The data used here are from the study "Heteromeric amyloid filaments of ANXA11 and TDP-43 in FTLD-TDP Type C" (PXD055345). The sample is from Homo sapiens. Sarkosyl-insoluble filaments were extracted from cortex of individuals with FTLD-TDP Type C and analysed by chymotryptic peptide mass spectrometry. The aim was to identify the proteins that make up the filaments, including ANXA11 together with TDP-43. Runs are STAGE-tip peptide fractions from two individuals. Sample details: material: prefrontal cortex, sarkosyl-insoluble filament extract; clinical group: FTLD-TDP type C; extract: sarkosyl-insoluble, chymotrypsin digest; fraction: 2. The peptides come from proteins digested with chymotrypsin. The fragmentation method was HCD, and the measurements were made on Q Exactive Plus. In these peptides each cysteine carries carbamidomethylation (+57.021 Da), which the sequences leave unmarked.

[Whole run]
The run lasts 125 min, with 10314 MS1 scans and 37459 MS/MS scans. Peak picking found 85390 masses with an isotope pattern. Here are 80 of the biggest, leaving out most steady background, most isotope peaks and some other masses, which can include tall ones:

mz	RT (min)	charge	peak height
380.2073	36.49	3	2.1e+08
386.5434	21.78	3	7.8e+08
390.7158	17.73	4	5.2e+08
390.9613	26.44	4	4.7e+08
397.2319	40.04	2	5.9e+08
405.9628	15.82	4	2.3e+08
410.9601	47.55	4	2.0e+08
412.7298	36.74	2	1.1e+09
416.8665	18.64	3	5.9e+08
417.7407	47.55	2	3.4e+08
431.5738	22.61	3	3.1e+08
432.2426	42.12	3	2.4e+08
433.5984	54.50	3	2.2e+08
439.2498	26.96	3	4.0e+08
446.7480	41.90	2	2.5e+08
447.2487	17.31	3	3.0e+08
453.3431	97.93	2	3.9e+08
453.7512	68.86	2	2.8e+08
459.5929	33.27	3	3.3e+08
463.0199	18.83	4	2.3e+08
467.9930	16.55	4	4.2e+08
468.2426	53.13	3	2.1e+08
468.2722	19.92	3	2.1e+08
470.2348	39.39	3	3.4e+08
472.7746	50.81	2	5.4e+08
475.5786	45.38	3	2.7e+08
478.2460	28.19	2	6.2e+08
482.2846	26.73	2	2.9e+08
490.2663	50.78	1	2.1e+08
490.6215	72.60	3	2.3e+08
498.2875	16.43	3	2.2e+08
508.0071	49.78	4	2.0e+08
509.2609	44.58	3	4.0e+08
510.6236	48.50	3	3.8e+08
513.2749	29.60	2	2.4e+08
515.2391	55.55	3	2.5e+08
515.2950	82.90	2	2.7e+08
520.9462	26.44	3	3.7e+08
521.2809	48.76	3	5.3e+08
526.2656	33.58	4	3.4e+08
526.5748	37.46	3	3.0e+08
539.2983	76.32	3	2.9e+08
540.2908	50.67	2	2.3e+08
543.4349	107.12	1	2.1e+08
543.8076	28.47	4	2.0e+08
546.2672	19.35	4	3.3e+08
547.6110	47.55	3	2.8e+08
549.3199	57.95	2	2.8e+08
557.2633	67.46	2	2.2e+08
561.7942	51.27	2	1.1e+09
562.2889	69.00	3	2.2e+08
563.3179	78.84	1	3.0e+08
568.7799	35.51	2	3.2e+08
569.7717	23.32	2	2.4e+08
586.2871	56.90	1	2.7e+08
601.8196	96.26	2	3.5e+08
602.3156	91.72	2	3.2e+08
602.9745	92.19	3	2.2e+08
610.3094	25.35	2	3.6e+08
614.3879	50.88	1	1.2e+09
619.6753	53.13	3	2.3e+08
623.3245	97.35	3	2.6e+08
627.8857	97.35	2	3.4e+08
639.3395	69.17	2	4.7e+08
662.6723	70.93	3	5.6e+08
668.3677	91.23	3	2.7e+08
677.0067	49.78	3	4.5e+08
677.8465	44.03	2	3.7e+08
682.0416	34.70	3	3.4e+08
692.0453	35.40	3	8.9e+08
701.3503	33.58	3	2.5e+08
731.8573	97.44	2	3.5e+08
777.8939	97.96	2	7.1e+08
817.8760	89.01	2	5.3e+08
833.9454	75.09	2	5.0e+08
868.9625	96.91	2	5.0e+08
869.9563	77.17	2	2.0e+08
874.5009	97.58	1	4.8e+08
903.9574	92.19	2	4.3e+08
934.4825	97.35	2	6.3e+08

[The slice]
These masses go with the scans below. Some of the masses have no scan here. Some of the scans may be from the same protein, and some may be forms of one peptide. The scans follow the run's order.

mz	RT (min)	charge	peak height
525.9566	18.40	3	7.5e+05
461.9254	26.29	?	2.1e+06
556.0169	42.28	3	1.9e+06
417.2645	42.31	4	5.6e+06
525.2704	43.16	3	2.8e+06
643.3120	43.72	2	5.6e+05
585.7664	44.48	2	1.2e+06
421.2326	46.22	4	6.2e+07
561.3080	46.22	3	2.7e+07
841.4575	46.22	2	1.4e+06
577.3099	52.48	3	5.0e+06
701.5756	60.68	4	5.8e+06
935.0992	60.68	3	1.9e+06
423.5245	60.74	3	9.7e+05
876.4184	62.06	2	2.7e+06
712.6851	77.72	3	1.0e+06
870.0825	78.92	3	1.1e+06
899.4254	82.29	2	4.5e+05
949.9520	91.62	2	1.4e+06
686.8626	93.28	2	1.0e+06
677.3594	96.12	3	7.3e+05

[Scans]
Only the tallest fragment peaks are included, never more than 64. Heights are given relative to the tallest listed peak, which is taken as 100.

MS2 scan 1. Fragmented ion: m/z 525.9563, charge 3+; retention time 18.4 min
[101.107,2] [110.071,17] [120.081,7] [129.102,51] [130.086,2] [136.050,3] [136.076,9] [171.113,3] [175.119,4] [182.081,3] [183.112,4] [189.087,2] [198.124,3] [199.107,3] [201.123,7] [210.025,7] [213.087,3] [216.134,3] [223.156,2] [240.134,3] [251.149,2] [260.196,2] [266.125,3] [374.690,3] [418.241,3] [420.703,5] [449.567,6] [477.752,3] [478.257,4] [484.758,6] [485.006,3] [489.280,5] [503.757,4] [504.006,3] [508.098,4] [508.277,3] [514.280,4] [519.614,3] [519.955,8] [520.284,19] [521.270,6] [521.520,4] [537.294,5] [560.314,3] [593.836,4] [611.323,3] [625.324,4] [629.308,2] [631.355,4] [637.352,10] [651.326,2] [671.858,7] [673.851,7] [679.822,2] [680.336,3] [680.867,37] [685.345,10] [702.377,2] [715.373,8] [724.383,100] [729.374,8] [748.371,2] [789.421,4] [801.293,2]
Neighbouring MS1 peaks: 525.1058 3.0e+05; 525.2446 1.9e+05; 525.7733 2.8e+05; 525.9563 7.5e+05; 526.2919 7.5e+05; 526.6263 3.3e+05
Peak identities:
175.119: y_1
418.241: y_4
489.280: y_5
560.314: y_6
631.355: y_7
789.421: y_9
537.294: y_11(2+)
593.836: y_12(2+)
637.352: y_13(2+)
680.867: y_14(2+)
724.383: y_15(2+)
216.134: b_2
671.858: y_14-18(2+)
715.373: y_15-18(2+)
198.124: b_2-18
199.107: b_2-17
101.107: a_1
519.955: precursor-18(3+)
520.284: precursor-17(3+)
183.112: SI-18 internal
201.123: SI internal
Potential peptides: {"KSSSIQRSAAAAAATR": "99%"}
From: Heterogeneous nuclear ribonucleoprotein D-like (HNRNPDL, O14979)

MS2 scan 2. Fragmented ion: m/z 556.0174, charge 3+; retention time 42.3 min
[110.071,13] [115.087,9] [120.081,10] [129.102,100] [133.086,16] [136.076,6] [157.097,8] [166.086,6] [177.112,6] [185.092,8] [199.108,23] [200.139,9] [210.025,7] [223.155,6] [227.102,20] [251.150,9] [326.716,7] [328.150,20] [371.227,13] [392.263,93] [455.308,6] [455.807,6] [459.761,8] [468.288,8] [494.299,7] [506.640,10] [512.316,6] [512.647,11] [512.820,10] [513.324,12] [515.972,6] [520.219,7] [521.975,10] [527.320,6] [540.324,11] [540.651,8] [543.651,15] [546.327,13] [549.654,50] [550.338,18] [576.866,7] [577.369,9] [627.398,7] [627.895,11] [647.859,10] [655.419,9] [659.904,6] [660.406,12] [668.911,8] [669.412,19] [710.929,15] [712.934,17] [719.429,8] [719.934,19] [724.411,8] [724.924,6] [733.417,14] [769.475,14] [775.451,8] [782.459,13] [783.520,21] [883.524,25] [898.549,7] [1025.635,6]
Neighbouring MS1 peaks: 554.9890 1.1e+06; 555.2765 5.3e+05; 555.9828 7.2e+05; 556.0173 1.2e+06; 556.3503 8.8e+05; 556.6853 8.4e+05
Peak identities:
783.520: y_7
392.263: y_7(2+)
898.549: y_8
712.934: y_13(2+)
769.475: y_14(2+)
655.419: b_6
883.524: b_8
199.108: b_4-17(2+)
546.327: b_10-17(2+)
550.338: precursor-17(3+)
Potential peptides: {"KLDGKLIDPKRAKAL": "90%"}
From: Heterogeneous nuclear ribonucleoprotein D-like (HNRNPDL, O14979)

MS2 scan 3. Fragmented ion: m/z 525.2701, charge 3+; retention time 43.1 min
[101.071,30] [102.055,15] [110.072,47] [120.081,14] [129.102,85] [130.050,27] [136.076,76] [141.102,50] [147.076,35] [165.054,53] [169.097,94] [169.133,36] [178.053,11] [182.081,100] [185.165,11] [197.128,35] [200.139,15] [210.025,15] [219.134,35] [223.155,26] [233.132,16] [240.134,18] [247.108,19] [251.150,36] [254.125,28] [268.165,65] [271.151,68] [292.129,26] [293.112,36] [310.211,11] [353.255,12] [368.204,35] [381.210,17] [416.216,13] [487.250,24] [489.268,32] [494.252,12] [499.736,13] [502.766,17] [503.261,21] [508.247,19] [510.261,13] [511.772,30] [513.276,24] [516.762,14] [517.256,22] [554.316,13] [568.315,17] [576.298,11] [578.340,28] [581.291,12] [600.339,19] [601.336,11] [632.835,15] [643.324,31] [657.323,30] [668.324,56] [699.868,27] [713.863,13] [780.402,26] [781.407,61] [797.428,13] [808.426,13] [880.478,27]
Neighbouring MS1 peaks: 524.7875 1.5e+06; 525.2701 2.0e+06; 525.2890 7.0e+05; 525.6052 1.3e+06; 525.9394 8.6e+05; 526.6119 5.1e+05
Peak identities:
182.081: y_1
271.151: b_2
368.204: b_3
233.132: b_4(2+)
578.340: b_5
780.402: b_7
511.772: b_9(2+)
568.315: b_10(2+)
632.835: b_11(2+)
292.129: y_2-18
293.112: y_2-17
643.324: y_11-18(2+)
254.125: b_2-17
502.766: b_9-18(2+)
503.261: b_9-17(2+)
101.071: immonium Q
102.055: immonium E
136.076: immonium Y
Potential peptides: {"NRPPLSDKNIEQY": "99%"}
From: UAP56-interacting factor (FYTTD1, Q96QD9)

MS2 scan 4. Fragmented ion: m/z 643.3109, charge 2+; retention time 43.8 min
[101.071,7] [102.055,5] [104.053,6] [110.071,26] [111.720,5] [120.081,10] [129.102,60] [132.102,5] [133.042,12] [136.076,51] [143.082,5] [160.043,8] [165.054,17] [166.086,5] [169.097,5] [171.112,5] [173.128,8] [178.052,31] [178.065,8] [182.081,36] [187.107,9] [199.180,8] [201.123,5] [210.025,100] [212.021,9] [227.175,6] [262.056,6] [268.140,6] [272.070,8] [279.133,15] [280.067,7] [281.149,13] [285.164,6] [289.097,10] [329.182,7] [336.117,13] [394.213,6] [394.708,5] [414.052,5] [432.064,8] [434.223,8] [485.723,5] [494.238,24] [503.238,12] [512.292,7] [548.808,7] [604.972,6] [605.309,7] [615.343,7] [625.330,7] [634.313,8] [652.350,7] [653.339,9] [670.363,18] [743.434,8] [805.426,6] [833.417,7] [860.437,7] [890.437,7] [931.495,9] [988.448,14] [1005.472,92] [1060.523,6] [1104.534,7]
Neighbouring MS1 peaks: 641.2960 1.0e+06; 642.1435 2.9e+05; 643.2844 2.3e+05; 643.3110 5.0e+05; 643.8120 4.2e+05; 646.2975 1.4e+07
Peak identities:
182.081: y_1
281.149: y_2
285.164: b_2
512.292: b_5
670.363: b_7
833.417: b_8
890.437: b_9
1005.472: b_10
503.238: b_10(2+)
1104.534: b_11
268.140: b_2-17
652.350: b_7-18
653.339: b_7-17
988.448: b_10-17
494.238: b_10-18(2+)
101.071: a_1
805.426: a_8
634.313: precursor-18(2+)
336.117: YGD internal
136.076: immonium Y
Potential peptides: {"QRVGAGTYGDVY": "99%"}
From: Mitogen-activated protein kinase kinase kinase kinase 2 (MAP4K2, Q12851)

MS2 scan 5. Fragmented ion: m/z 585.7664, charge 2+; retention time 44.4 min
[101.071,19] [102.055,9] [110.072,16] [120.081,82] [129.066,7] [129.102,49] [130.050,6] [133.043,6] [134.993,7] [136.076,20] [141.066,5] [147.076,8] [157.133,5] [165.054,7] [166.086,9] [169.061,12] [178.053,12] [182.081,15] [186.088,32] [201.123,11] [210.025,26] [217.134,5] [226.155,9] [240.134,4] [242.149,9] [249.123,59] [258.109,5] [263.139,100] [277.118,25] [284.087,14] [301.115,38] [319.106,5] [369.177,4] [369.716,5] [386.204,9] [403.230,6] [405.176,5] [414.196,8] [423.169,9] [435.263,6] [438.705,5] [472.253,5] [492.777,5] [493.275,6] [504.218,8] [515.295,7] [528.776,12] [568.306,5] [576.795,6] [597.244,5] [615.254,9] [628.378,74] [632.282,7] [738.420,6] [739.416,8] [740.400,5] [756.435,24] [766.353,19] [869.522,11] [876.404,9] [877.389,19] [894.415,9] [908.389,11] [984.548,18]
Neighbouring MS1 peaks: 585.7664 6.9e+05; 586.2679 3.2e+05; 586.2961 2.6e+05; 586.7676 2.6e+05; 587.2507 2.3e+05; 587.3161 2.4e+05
Peak identities:
166.086: y_1
263.139: y_2
423.169: y_3
766.353: y_7
894.415: y_8
277.118: b_2
405.176: b_3
908.389: b_8
876.404: y_8-18
877.389: y_8-17
438.705: y_8-18(2+)
249.123: a_2
319.106: GTC internal
101.071: immonium Q
102.055: immonium E
120.081: immonium F
133.043: immonium C(cam)
Potential peptides: {"FEQGKGTCPF": "99%"}
From: E3 ubiquitin-protein ligase makorin-2 (MKRN2, Q9H000)

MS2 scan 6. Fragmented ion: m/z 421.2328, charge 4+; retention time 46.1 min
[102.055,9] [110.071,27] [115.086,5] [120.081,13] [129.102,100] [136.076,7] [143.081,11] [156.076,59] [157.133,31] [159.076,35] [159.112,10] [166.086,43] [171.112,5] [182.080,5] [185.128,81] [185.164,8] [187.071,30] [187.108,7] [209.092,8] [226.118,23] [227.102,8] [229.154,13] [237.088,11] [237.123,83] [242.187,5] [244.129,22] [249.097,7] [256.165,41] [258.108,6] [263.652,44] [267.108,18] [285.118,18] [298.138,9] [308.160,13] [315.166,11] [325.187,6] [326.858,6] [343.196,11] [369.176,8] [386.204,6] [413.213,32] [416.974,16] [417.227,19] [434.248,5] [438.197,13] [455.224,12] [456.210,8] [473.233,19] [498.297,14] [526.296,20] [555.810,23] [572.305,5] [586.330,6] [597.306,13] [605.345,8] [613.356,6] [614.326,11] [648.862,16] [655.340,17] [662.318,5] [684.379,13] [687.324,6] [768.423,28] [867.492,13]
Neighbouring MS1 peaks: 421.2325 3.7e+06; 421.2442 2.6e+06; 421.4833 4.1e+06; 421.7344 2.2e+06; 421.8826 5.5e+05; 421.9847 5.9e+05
Peak identities:
156.076: y_1
285.118: y_2
413.213: y_3
526.296: y_4
263.652: y_4(2+)
655.340: y_5
768.423: y_6
867.492: y_7
434.248: y_7(2+)
498.297: y_8(2+)
555.810: y_9(2+)
605.345: y_10(2+)
648.862: y_11(2+)
684.379: y_12(2+)
244.129: b_2
315.166: b_3
386.204: b_4
473.233: b_5
237.123: b_5(2+)
572.305: b_6
687.324: b_7
343.196: b_10(3+)
267.108: y_2-18
226.118: b_2-18
227.102: b_2-17
298.138: b_3-17
369.176: b_4-17
455.224: b_5-18
456.210: b_5-17
416.974: precursor-17(4+)
115.086: AA-28 internal
143.081: AA internal
159.076: AS internal
159.112: SV-28 internal
187.071: DA internal
187.108: SV internal
242.187: LK internal
258.108: DAA internal
102.055: immonium E
110.071: immonium H
417.227: precursor-17(4+) iso1
Potential peptides: {"KDAASVDKVLELKEH": "99%"}
From: Heterogeneous nuclear ribonucleoprotein D-like (HNRNPDL, O14979)

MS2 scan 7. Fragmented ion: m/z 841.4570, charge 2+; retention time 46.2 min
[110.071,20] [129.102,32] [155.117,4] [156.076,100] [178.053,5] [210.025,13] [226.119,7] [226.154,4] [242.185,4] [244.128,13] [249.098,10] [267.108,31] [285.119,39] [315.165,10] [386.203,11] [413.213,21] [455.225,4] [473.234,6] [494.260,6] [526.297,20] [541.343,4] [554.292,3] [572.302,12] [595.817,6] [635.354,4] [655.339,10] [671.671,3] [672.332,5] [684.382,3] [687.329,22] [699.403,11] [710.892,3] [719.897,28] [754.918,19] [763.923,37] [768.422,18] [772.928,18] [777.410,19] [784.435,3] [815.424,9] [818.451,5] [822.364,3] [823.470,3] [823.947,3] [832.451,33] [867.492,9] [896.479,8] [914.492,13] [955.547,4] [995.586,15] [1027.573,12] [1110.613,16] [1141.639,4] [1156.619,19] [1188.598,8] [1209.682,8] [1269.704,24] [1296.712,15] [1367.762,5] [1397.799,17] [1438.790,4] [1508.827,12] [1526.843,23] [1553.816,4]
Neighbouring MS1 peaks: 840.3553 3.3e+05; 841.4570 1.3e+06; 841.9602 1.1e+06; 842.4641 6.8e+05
The same neutral mass as scan 6, in a different charge state and at about the same time. The peaks in common include that scan's y_1, y_2, y_3, y_4, y_5, y_6, y_7 and y_12(2+).
Peak identities:
156.076: y_1
285.119: y_2
413.213: y_3
526.297: y_4
655.339: y_5
768.422: y_6
867.492: y_7
995.586: y_8
1110.613: y_9
1209.682: y_10
1296.712: y_11
1367.762: y_12
684.382: y_12(2+)
1438.790: y_13
719.897: y_13(2+)
1553.816: y_14
777.410: y_14(2+)
244.128: b_2
315.165: b_3
386.203: b_4
473.234: b_5
572.302: b_6
687.329: b_7
815.424: b_8
914.492: b_9
1027.573: b_10
1156.619: b_11
1269.704: b_12
635.354: b_12(2+)
1397.799: b_13
699.403: b_13(2+)
1526.843: b_14
763.923: b_14(2+)
267.108: y_2-18
710.892: y_13-18(2+)
226.119: b_2-18
455.225: b_5-18
554.292: b_6-18
896.479: b_9-18
1508.827: b_14-18
754.918: b_14-18(2+)
832.451: precursor-18(2+)
242.185: LK internal
110.071: immonium H
Potential peptides: {"KDAASVDKVLELKEH": "99%"}
From: Heterogeneous nuclear ribonucleoprotein D-like (HNRNPDL, O14979)

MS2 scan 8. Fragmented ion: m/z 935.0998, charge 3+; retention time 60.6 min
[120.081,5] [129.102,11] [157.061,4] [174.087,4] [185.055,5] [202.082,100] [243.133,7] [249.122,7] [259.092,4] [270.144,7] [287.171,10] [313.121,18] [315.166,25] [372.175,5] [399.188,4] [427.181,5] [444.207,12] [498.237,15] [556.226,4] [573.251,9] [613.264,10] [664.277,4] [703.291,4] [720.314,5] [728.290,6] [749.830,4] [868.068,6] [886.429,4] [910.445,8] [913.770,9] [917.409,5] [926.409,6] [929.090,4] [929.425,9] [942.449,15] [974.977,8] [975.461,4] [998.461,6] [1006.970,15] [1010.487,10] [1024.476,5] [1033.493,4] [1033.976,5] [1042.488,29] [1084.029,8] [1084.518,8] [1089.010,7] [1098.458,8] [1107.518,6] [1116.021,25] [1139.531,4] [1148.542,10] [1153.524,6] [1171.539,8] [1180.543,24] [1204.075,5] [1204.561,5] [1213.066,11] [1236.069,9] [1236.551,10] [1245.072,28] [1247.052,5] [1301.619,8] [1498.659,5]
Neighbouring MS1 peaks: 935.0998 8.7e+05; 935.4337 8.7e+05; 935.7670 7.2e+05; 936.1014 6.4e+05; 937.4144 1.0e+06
Peak identities:
313.121: y_2
498.237: y_4
613.264: y_5
728.290: y_6
1098.458: y_9
1498.659: y_13
749.830: y_13(2+)
942.449: y_17(2+)
1006.970: y_18(2+)
1042.488: y_19(2+)
1116.021: y_20(2+)
1180.543: y_21(2+)
1245.072: y_22(2+)
868.068: y_23(3+)
202.082: b_2
315.166: b_3
444.207: b_4
573.251: b_5
720.314: b_6
910.445: b_17(2+)
1153.524: b_21(2+)
249.122: y_2-64
974.977: y_18-64(2+)
998.461: y_18-17(2+)
1010.487: y_19-64(2+)
1033.976: y_19-17(2+)
1084.029: y_20-64(2+)
1107.518: y_20-17(2+)
1148.542: y_21-64(2+)
1171.539: y_21-18(2+)
1213.066: y_22-64(2+)
1236.069: y_22-18(2+)
1236.551: y_22-17(2+)
185.055: b_2-17
427.181: b_4-17
556.226: b_5-17
703.291: b_6-17
174.087: a_2
287.171: a_3
913.770: precursor-64(3+)
929.090: precursor-18(3+)
929.425: precursor-17(3+)
243.133: IE internal
259.092: EE internal
372.175: IEE internal
120.081: immonium F
Potential peptides: {"SNIEEFAEGSKINASKNQQDDGKM[Oxidation]F": "99%"}
From: Heterogeneous nuclear ribonucleoprotein D-like (HNRNPDL, O14979)

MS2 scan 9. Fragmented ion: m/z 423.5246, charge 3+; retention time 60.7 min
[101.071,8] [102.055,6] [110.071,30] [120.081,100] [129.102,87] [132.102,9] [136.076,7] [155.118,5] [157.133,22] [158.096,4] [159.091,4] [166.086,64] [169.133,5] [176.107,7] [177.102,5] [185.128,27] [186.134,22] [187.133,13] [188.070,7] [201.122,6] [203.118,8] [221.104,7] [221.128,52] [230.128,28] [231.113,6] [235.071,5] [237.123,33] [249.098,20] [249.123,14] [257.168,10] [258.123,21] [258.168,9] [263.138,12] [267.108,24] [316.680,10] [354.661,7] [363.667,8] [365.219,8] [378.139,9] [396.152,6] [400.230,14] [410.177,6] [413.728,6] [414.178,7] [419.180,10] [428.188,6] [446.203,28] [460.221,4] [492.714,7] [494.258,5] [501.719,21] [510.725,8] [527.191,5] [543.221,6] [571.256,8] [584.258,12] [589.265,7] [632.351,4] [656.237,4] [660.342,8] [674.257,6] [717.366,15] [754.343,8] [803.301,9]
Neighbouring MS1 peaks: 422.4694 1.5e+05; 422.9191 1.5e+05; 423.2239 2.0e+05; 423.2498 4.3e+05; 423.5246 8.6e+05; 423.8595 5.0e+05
Peak identities:
166.086: y_1
237.123: y_2
365.219: y_3
494.258: y_4
754.343: y_6
446.203: y_7(2+)
510.725: y_8(2+)
584.258: y_9(2+)
249.123: b_2
501.719: y_8-18(2+)
231.113: b_2-18
221.128: a_2
249.098: EH-18 internal
267.108: EH internal
378.139: EHE-18 internal
396.152: EHE internal
414.178: FEH internal
460.221: MEKA internal
527.191: EHEM internal
543.221: FEHE internal
102.055: immonium E
110.071: immonium H
120.081: immonium F
Potential peptides: {"TFEHEMEKAF": "99%"}
From: E3 ubiquitin-protein ligase makorin-2 (MKRN2, Q9H000)

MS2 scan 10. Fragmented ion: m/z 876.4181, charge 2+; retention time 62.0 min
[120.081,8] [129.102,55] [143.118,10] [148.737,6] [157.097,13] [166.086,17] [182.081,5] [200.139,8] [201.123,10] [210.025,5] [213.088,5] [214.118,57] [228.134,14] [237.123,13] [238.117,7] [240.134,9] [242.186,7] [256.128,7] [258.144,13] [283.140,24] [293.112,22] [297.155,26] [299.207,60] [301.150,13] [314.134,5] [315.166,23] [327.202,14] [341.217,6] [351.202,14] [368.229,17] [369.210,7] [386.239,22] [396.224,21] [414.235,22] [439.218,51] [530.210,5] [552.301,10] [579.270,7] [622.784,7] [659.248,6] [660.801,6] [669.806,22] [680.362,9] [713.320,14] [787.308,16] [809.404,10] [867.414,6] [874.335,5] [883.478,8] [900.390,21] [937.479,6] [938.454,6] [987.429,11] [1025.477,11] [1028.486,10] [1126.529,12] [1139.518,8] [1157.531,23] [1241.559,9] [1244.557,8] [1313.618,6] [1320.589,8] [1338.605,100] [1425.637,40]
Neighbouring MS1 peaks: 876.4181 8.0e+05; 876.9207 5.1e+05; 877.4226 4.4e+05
Peak identities:
182.081: y_1
439.218: y_3
552.301: y_4
680.362: y_5
809.404: y_6
938.454: y_7
1025.477: y_8
1126.529: y_9
1241.559: y_10
1338.605: y_11
669.806: y_11(2+)
1425.637: y_12
713.320: y_12(2+)
157.097: b_2
214.118: b_3
327.202: b_4
414.235: b_5
1313.618: b_13
293.112: y_2-18
1320.589: y_11-18
660.801: y_11-18(2+)
396.224: b_5-18
129.102: a_2
299.207: a_4
386.239: a_5
867.414: precursor-18(2+)
201.123: LS internal
213.088: PD internal
228.134: GGL internal
240.134: KE-18 internal
242.186: IK internal
258.144: KE internal
314.134: PDT internal
315.166: GGLS internal
530.210: PDTSE internal
659.248: PDTSEE internal
Potential peptides: {"VGGLSPDTSEEQIKEY": "99%"}
From: Heterogeneous nuclear ribonucleoprotein D-like (HNRNPDL, O14979)

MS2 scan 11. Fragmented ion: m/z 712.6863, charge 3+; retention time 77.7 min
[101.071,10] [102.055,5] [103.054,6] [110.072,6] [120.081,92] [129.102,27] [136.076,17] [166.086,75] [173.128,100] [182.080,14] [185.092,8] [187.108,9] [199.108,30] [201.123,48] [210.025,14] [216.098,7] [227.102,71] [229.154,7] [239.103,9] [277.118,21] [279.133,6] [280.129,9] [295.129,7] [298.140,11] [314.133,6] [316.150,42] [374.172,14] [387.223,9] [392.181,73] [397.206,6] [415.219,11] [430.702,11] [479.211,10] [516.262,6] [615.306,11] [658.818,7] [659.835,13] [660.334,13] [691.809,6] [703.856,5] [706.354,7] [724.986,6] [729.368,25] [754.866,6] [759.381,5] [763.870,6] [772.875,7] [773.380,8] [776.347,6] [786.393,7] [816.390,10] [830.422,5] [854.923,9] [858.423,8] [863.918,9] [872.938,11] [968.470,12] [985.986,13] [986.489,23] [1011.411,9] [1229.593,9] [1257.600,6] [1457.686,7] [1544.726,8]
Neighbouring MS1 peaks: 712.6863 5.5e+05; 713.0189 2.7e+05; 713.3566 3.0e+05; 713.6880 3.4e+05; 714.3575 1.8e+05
Peak identities:
166.086: y_1
295.129: y_2
392.181: y_3
479.211: y_4
968.470: y_18(2+)
201.123: b_2
316.150: b_3
415.219: b_4
516.262: b_5
858.423: b_8
986.489: b_10
615.306: b_12(2+)
729.368: b_14(2+)
872.938: b_17(2+)
985.986: b_19(2+)
277.118: y_2-18
374.172: y_3-18
776.347: y_7-18
773.380: y_14-18(2+)
298.140: b_3-18
397.206: b_4-18
173.128: a_2
387.223: a_4
185.092: SP internal
199.108: PE-28 internal
227.102: PE internal
314.133: SPE internal
102.055: immonium E
120.081: immonium F
Potential peptides: {"TVDVTGREGAKDIDISSPEF": "99%"}
From: Neuroblast differentiation-associated protein AHNAK (AHNAK, Q09666)

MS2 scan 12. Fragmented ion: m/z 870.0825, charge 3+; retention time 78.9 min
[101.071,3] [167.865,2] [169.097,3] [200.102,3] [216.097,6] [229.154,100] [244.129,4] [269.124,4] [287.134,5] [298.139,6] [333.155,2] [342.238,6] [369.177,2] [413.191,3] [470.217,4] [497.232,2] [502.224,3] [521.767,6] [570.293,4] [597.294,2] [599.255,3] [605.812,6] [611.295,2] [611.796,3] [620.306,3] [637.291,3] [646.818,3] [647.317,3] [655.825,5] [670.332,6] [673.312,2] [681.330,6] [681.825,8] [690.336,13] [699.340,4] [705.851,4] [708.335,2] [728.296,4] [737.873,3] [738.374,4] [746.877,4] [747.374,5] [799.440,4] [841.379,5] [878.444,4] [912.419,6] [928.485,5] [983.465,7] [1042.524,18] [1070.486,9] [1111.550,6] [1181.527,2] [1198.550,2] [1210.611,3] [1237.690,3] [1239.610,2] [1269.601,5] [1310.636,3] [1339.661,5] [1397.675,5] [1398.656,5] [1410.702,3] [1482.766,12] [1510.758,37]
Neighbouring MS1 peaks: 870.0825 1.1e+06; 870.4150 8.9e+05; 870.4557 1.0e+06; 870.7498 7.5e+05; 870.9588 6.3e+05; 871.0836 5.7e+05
Peak identities:
413.191: y_3
470.217: y_4
599.255: y_5
728.296: y_6
841.379: y_7
912.419: y_8
983.465: y_9
1070.486: y_10
1198.550: y_11
1269.601: y_12
799.440: b_8
928.485: b_9
1042.524: b_10
521.767: b_10(2+)
570.293: b_11(2+)
1210.611: b_12
605.812: b_12(2+)
1339.661: b_13
670.332: b_13(2+)
1410.702: b_14
705.851: b_14(2+)
1181.527: y_11-17
597.294: b_12-17(2+)
298.139: PAE internal
369.177: PAEA internal
497.232: PAEAQ internal
101.071: immonium Q
Potential peptides: {"SGQTGRVIENPAEAQSAALEEGHAW": "99%"}
From: Growth factor receptor-bound protein 10 (GRB10, Q13322)
Likely interfering peptide: TNANTPDRLQQASLPL, charge 2, m/z 869.96; its peaks: b_2 216.097, y_2 229.154, b_3 287.134, y_3 342.238, b_5 502.224, b_10 1111.550, y_11 1237.690, b_11 1239.610, b_12 1310.636, b_13 1397.675, b_14 1510.758

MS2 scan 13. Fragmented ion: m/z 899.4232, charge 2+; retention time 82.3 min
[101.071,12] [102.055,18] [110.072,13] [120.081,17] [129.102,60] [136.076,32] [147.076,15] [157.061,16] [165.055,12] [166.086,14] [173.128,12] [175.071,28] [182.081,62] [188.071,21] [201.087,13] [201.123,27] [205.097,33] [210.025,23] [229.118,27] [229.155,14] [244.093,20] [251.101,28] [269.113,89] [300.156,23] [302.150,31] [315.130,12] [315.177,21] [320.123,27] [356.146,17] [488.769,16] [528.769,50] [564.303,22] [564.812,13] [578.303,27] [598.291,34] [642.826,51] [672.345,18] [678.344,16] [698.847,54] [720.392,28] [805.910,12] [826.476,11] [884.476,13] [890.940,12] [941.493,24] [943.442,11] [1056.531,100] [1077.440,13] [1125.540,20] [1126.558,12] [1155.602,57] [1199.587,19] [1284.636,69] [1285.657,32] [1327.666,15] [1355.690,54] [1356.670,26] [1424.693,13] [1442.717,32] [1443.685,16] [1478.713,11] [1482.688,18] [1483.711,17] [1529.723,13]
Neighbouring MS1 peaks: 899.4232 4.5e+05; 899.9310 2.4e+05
Peak identities:
182.081: y_1
269.113: y_2
356.146: y_3
229.118: b_2
300.156: b_3
826.476: b_8
941.493: b_9
1056.531: b_10
528.769: b_10(2+)
1155.602: b_11
578.303: b_11(2+)
1284.636: b_12
642.826: b_12(2+)
1355.690: b_13
678.344: b_13(2+)
1442.717: b_14
1529.723: b_15
251.101: y_2-18
1424.693: b_14-18
201.123: a_2
147.076: SS-28 internal
157.061: SS-18 internal
175.071: SS internal
201.087: EA internal
102.055: immonium E
136.076: immonium Y
Potential peptides: {"LDAIRSGLDDVEASSSY": "90%"}
From: E3 ubiquitin-protein ligase makorin-2 (MKRN2, Q9H000)

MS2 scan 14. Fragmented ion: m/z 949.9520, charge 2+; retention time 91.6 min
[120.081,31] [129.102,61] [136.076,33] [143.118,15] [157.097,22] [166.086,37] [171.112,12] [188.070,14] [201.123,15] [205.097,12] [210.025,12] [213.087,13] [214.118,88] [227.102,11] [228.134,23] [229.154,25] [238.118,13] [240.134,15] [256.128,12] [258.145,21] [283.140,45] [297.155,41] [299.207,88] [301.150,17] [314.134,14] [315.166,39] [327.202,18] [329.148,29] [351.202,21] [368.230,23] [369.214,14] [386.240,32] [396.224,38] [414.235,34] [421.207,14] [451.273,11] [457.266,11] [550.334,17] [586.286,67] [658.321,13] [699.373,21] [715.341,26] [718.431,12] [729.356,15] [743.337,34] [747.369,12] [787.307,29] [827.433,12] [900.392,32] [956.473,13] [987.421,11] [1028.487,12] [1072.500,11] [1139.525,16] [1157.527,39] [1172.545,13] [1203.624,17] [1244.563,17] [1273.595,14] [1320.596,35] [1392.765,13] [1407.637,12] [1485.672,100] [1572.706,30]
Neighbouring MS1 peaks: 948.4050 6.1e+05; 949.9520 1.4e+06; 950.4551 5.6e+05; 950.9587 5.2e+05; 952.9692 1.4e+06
Relative to scan 10, the neutral mass is about 147.07 Da heavier. The peaks in common include scan 10's b_2, b_3, b_4 and b_5. Shifted by that mass: that scan's y_1 to 329.148 (y_2 here), y_3 to 586.286 (y_4 here), y_4 to 699.373 (y_5 here), y_5 to 827.433 (y_6 here), y_6 to 956.473 (y_7 here).
Peak identities:
166.086: y_1
329.148: y_2
586.286: y_4
699.373: y_5
827.433: y_6
956.473: y_7
1172.545: y_9
1273.595: y_10
1485.672: y_12
743.337: y_12(2+)
1572.706: y_13
157.097: b_2
214.118: b_3
327.202: b_4
414.235: b_5
396.224: b_5-18
129.102: a_2
299.207: a_4
386.240: a_5
143.118: GL-28 internal
171.112: GL internal
201.123: LS internal
213.087: PD internal
228.134: GGL internal
240.134: KE-18 internal
258.145: KE internal
314.134: PDT internal
315.166: GGLS internal
421.207: KEY internal
120.081: immonium F
136.076: immonium Y
Potential peptides: {"VGGLSPDTSEEQIKEYF": "99%"}
From: Heterogeneous nuclear ribonucleoprotein D-like (HNRNPDL, O14979)

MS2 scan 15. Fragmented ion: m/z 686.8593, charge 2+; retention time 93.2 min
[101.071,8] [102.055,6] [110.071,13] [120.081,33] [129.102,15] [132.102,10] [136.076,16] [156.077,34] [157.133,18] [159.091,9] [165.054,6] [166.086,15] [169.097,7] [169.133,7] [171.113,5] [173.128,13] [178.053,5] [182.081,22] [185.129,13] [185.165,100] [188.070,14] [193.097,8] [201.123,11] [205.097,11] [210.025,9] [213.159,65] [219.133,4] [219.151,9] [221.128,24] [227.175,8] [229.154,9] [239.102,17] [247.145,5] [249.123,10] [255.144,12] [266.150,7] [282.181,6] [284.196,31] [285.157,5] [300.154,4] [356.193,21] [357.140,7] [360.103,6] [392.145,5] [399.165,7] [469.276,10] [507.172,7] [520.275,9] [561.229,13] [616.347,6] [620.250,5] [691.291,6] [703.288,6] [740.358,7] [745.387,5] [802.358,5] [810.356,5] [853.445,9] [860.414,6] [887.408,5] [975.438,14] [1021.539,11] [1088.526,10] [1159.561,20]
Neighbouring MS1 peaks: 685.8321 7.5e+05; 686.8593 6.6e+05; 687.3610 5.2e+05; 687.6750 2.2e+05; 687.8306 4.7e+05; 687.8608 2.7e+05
Peak identities:
182.081: y_1
239.102: y_2
520.275: y_5
249.123: b_2
740.358: b_6
853.445: b_7
1021.539: b_9
221.128: a_2
102.055: immonium E
120.081: immonium F
136.076: immonium Y
Potential peptides: {"TFAEKYLPALGY": "99%"}
From: Tyrosine--tRNA ligase, cytoplasmic (YARS1, P54577)

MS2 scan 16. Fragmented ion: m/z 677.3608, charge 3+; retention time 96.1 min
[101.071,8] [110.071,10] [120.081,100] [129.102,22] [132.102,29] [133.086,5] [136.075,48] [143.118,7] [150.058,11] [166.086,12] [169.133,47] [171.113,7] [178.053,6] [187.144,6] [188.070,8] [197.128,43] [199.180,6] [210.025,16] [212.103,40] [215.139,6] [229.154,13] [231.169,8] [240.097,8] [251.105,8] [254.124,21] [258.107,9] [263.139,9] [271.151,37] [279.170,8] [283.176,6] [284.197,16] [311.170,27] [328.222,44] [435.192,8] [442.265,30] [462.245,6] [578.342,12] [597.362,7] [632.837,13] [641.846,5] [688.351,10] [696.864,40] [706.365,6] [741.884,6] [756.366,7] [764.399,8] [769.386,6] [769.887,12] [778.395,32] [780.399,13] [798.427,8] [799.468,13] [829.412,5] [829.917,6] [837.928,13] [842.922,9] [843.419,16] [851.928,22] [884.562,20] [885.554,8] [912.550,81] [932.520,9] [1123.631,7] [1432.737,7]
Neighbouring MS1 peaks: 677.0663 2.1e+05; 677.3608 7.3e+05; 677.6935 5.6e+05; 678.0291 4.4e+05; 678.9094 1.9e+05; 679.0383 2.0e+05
Against scan 3, the neutral mass is about 456.27 Da heavier. Recurring here: that scan's b_2, b_5, b_7 and b_11(2+).
Peak identities:
132.102: y_1
231.169: y_2
328.222: y_3
271.151: b_2
578.342: b_5
780.399: b_7
632.837: b_11(2+)
696.864: b_12(2+)
778.395: b_13(2+)
851.928: b_14(2+)
254.124: b_2-17
688.351: b_12-17(2+)
769.386: b_13-18(2+)
769.887: b_13-17(2+)
842.922: b_14-18(2+)
843.419: b_14-17(2+)
169.133: PV-28 internal
197.128: PV internal
240.097: EQ-18 internal
258.107: EQ internal
101.071: immonium Q
120.081: immonium F
136.075: immonium Y
Potential peptides: {"NRPPLSDKNIEQYFPVL": "99%"}
From: UAP56-interacting factor (FYTTD1, Q96QD9)

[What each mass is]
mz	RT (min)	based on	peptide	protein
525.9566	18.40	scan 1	KSSSIQRSAAAAAATR	HNRNPDL
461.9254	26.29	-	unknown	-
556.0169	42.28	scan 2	KLDGKLIDPKRAKAL	HNRNPDL
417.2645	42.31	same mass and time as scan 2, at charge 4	KLDGKLIDPKRAKAL	HNRNPDL
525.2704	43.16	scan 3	NRPPLSDKNIEQY	FYTTD1
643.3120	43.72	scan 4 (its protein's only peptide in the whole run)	QRVGAGTYGDVY	MAP4K2 (rests on one peptide)
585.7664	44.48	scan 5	FEQGKGTCPF	MKRN2
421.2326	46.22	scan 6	KDAASVDKVLELKEH	HNRNPDL
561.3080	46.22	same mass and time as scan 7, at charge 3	KDAASVDKVLELKEH	HNRNPDL
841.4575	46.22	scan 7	KDAASVDKVLELKEH	HNRNPDL
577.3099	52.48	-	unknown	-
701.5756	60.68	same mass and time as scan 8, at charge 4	SNIEEFAEGSKINASKNQQDDGKM[Oxidation]F	HNRNPDL
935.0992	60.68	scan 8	SNIEEFAEGSKINASKNQQDDGKM[Oxidation]F	HNRNPDL
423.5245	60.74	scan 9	TFEHEMEKAF	MKRN2
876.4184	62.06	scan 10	VGGLSPDTSEEQIKEY	HNRNPDL
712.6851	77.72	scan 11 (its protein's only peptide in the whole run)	TVDVTGREGAKDIDISSPEF	AHNAK (rests on one peptide)
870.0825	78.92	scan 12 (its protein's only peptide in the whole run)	SGQTGRVIENPAEAQSAALEEGHAW	GRB10 (rests on one peptide)
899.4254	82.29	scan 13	LDAIRSGLDDVEASSSY	MKRN2
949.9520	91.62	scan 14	VGGLSPDTSEEQIKEYF	HNRNPDL
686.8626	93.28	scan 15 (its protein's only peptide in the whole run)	TFAEKYLPALGY	YARS1 (rests on one peptide)
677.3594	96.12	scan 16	NRPPLSDKNIEQYFPVL	FYTTD1

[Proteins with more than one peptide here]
- Scans 1, 2, 6, 7, 8, 10 and 14: 6 peptides of Heterogeneous nuclear ribonucleoprotein D-like (HNRNPDL, O14979). These scans cover residues 91-106, 127-151, 197-226 and 237-253 of its 420 residues.
- Scans 3 and 16: 2 peptides of UAP56-interacting factor (FYTTD1, Q96QD9). These scans cover residues 121-137 of its 318 residues.
- Scans 5, 9 and 13: 3 peptides of E3 ubiquitin-protein ligase makorin-2 (MKRN2, Q9H000). These scans cover residues 148-164, 219-228 and 330-339 of its 416 residues.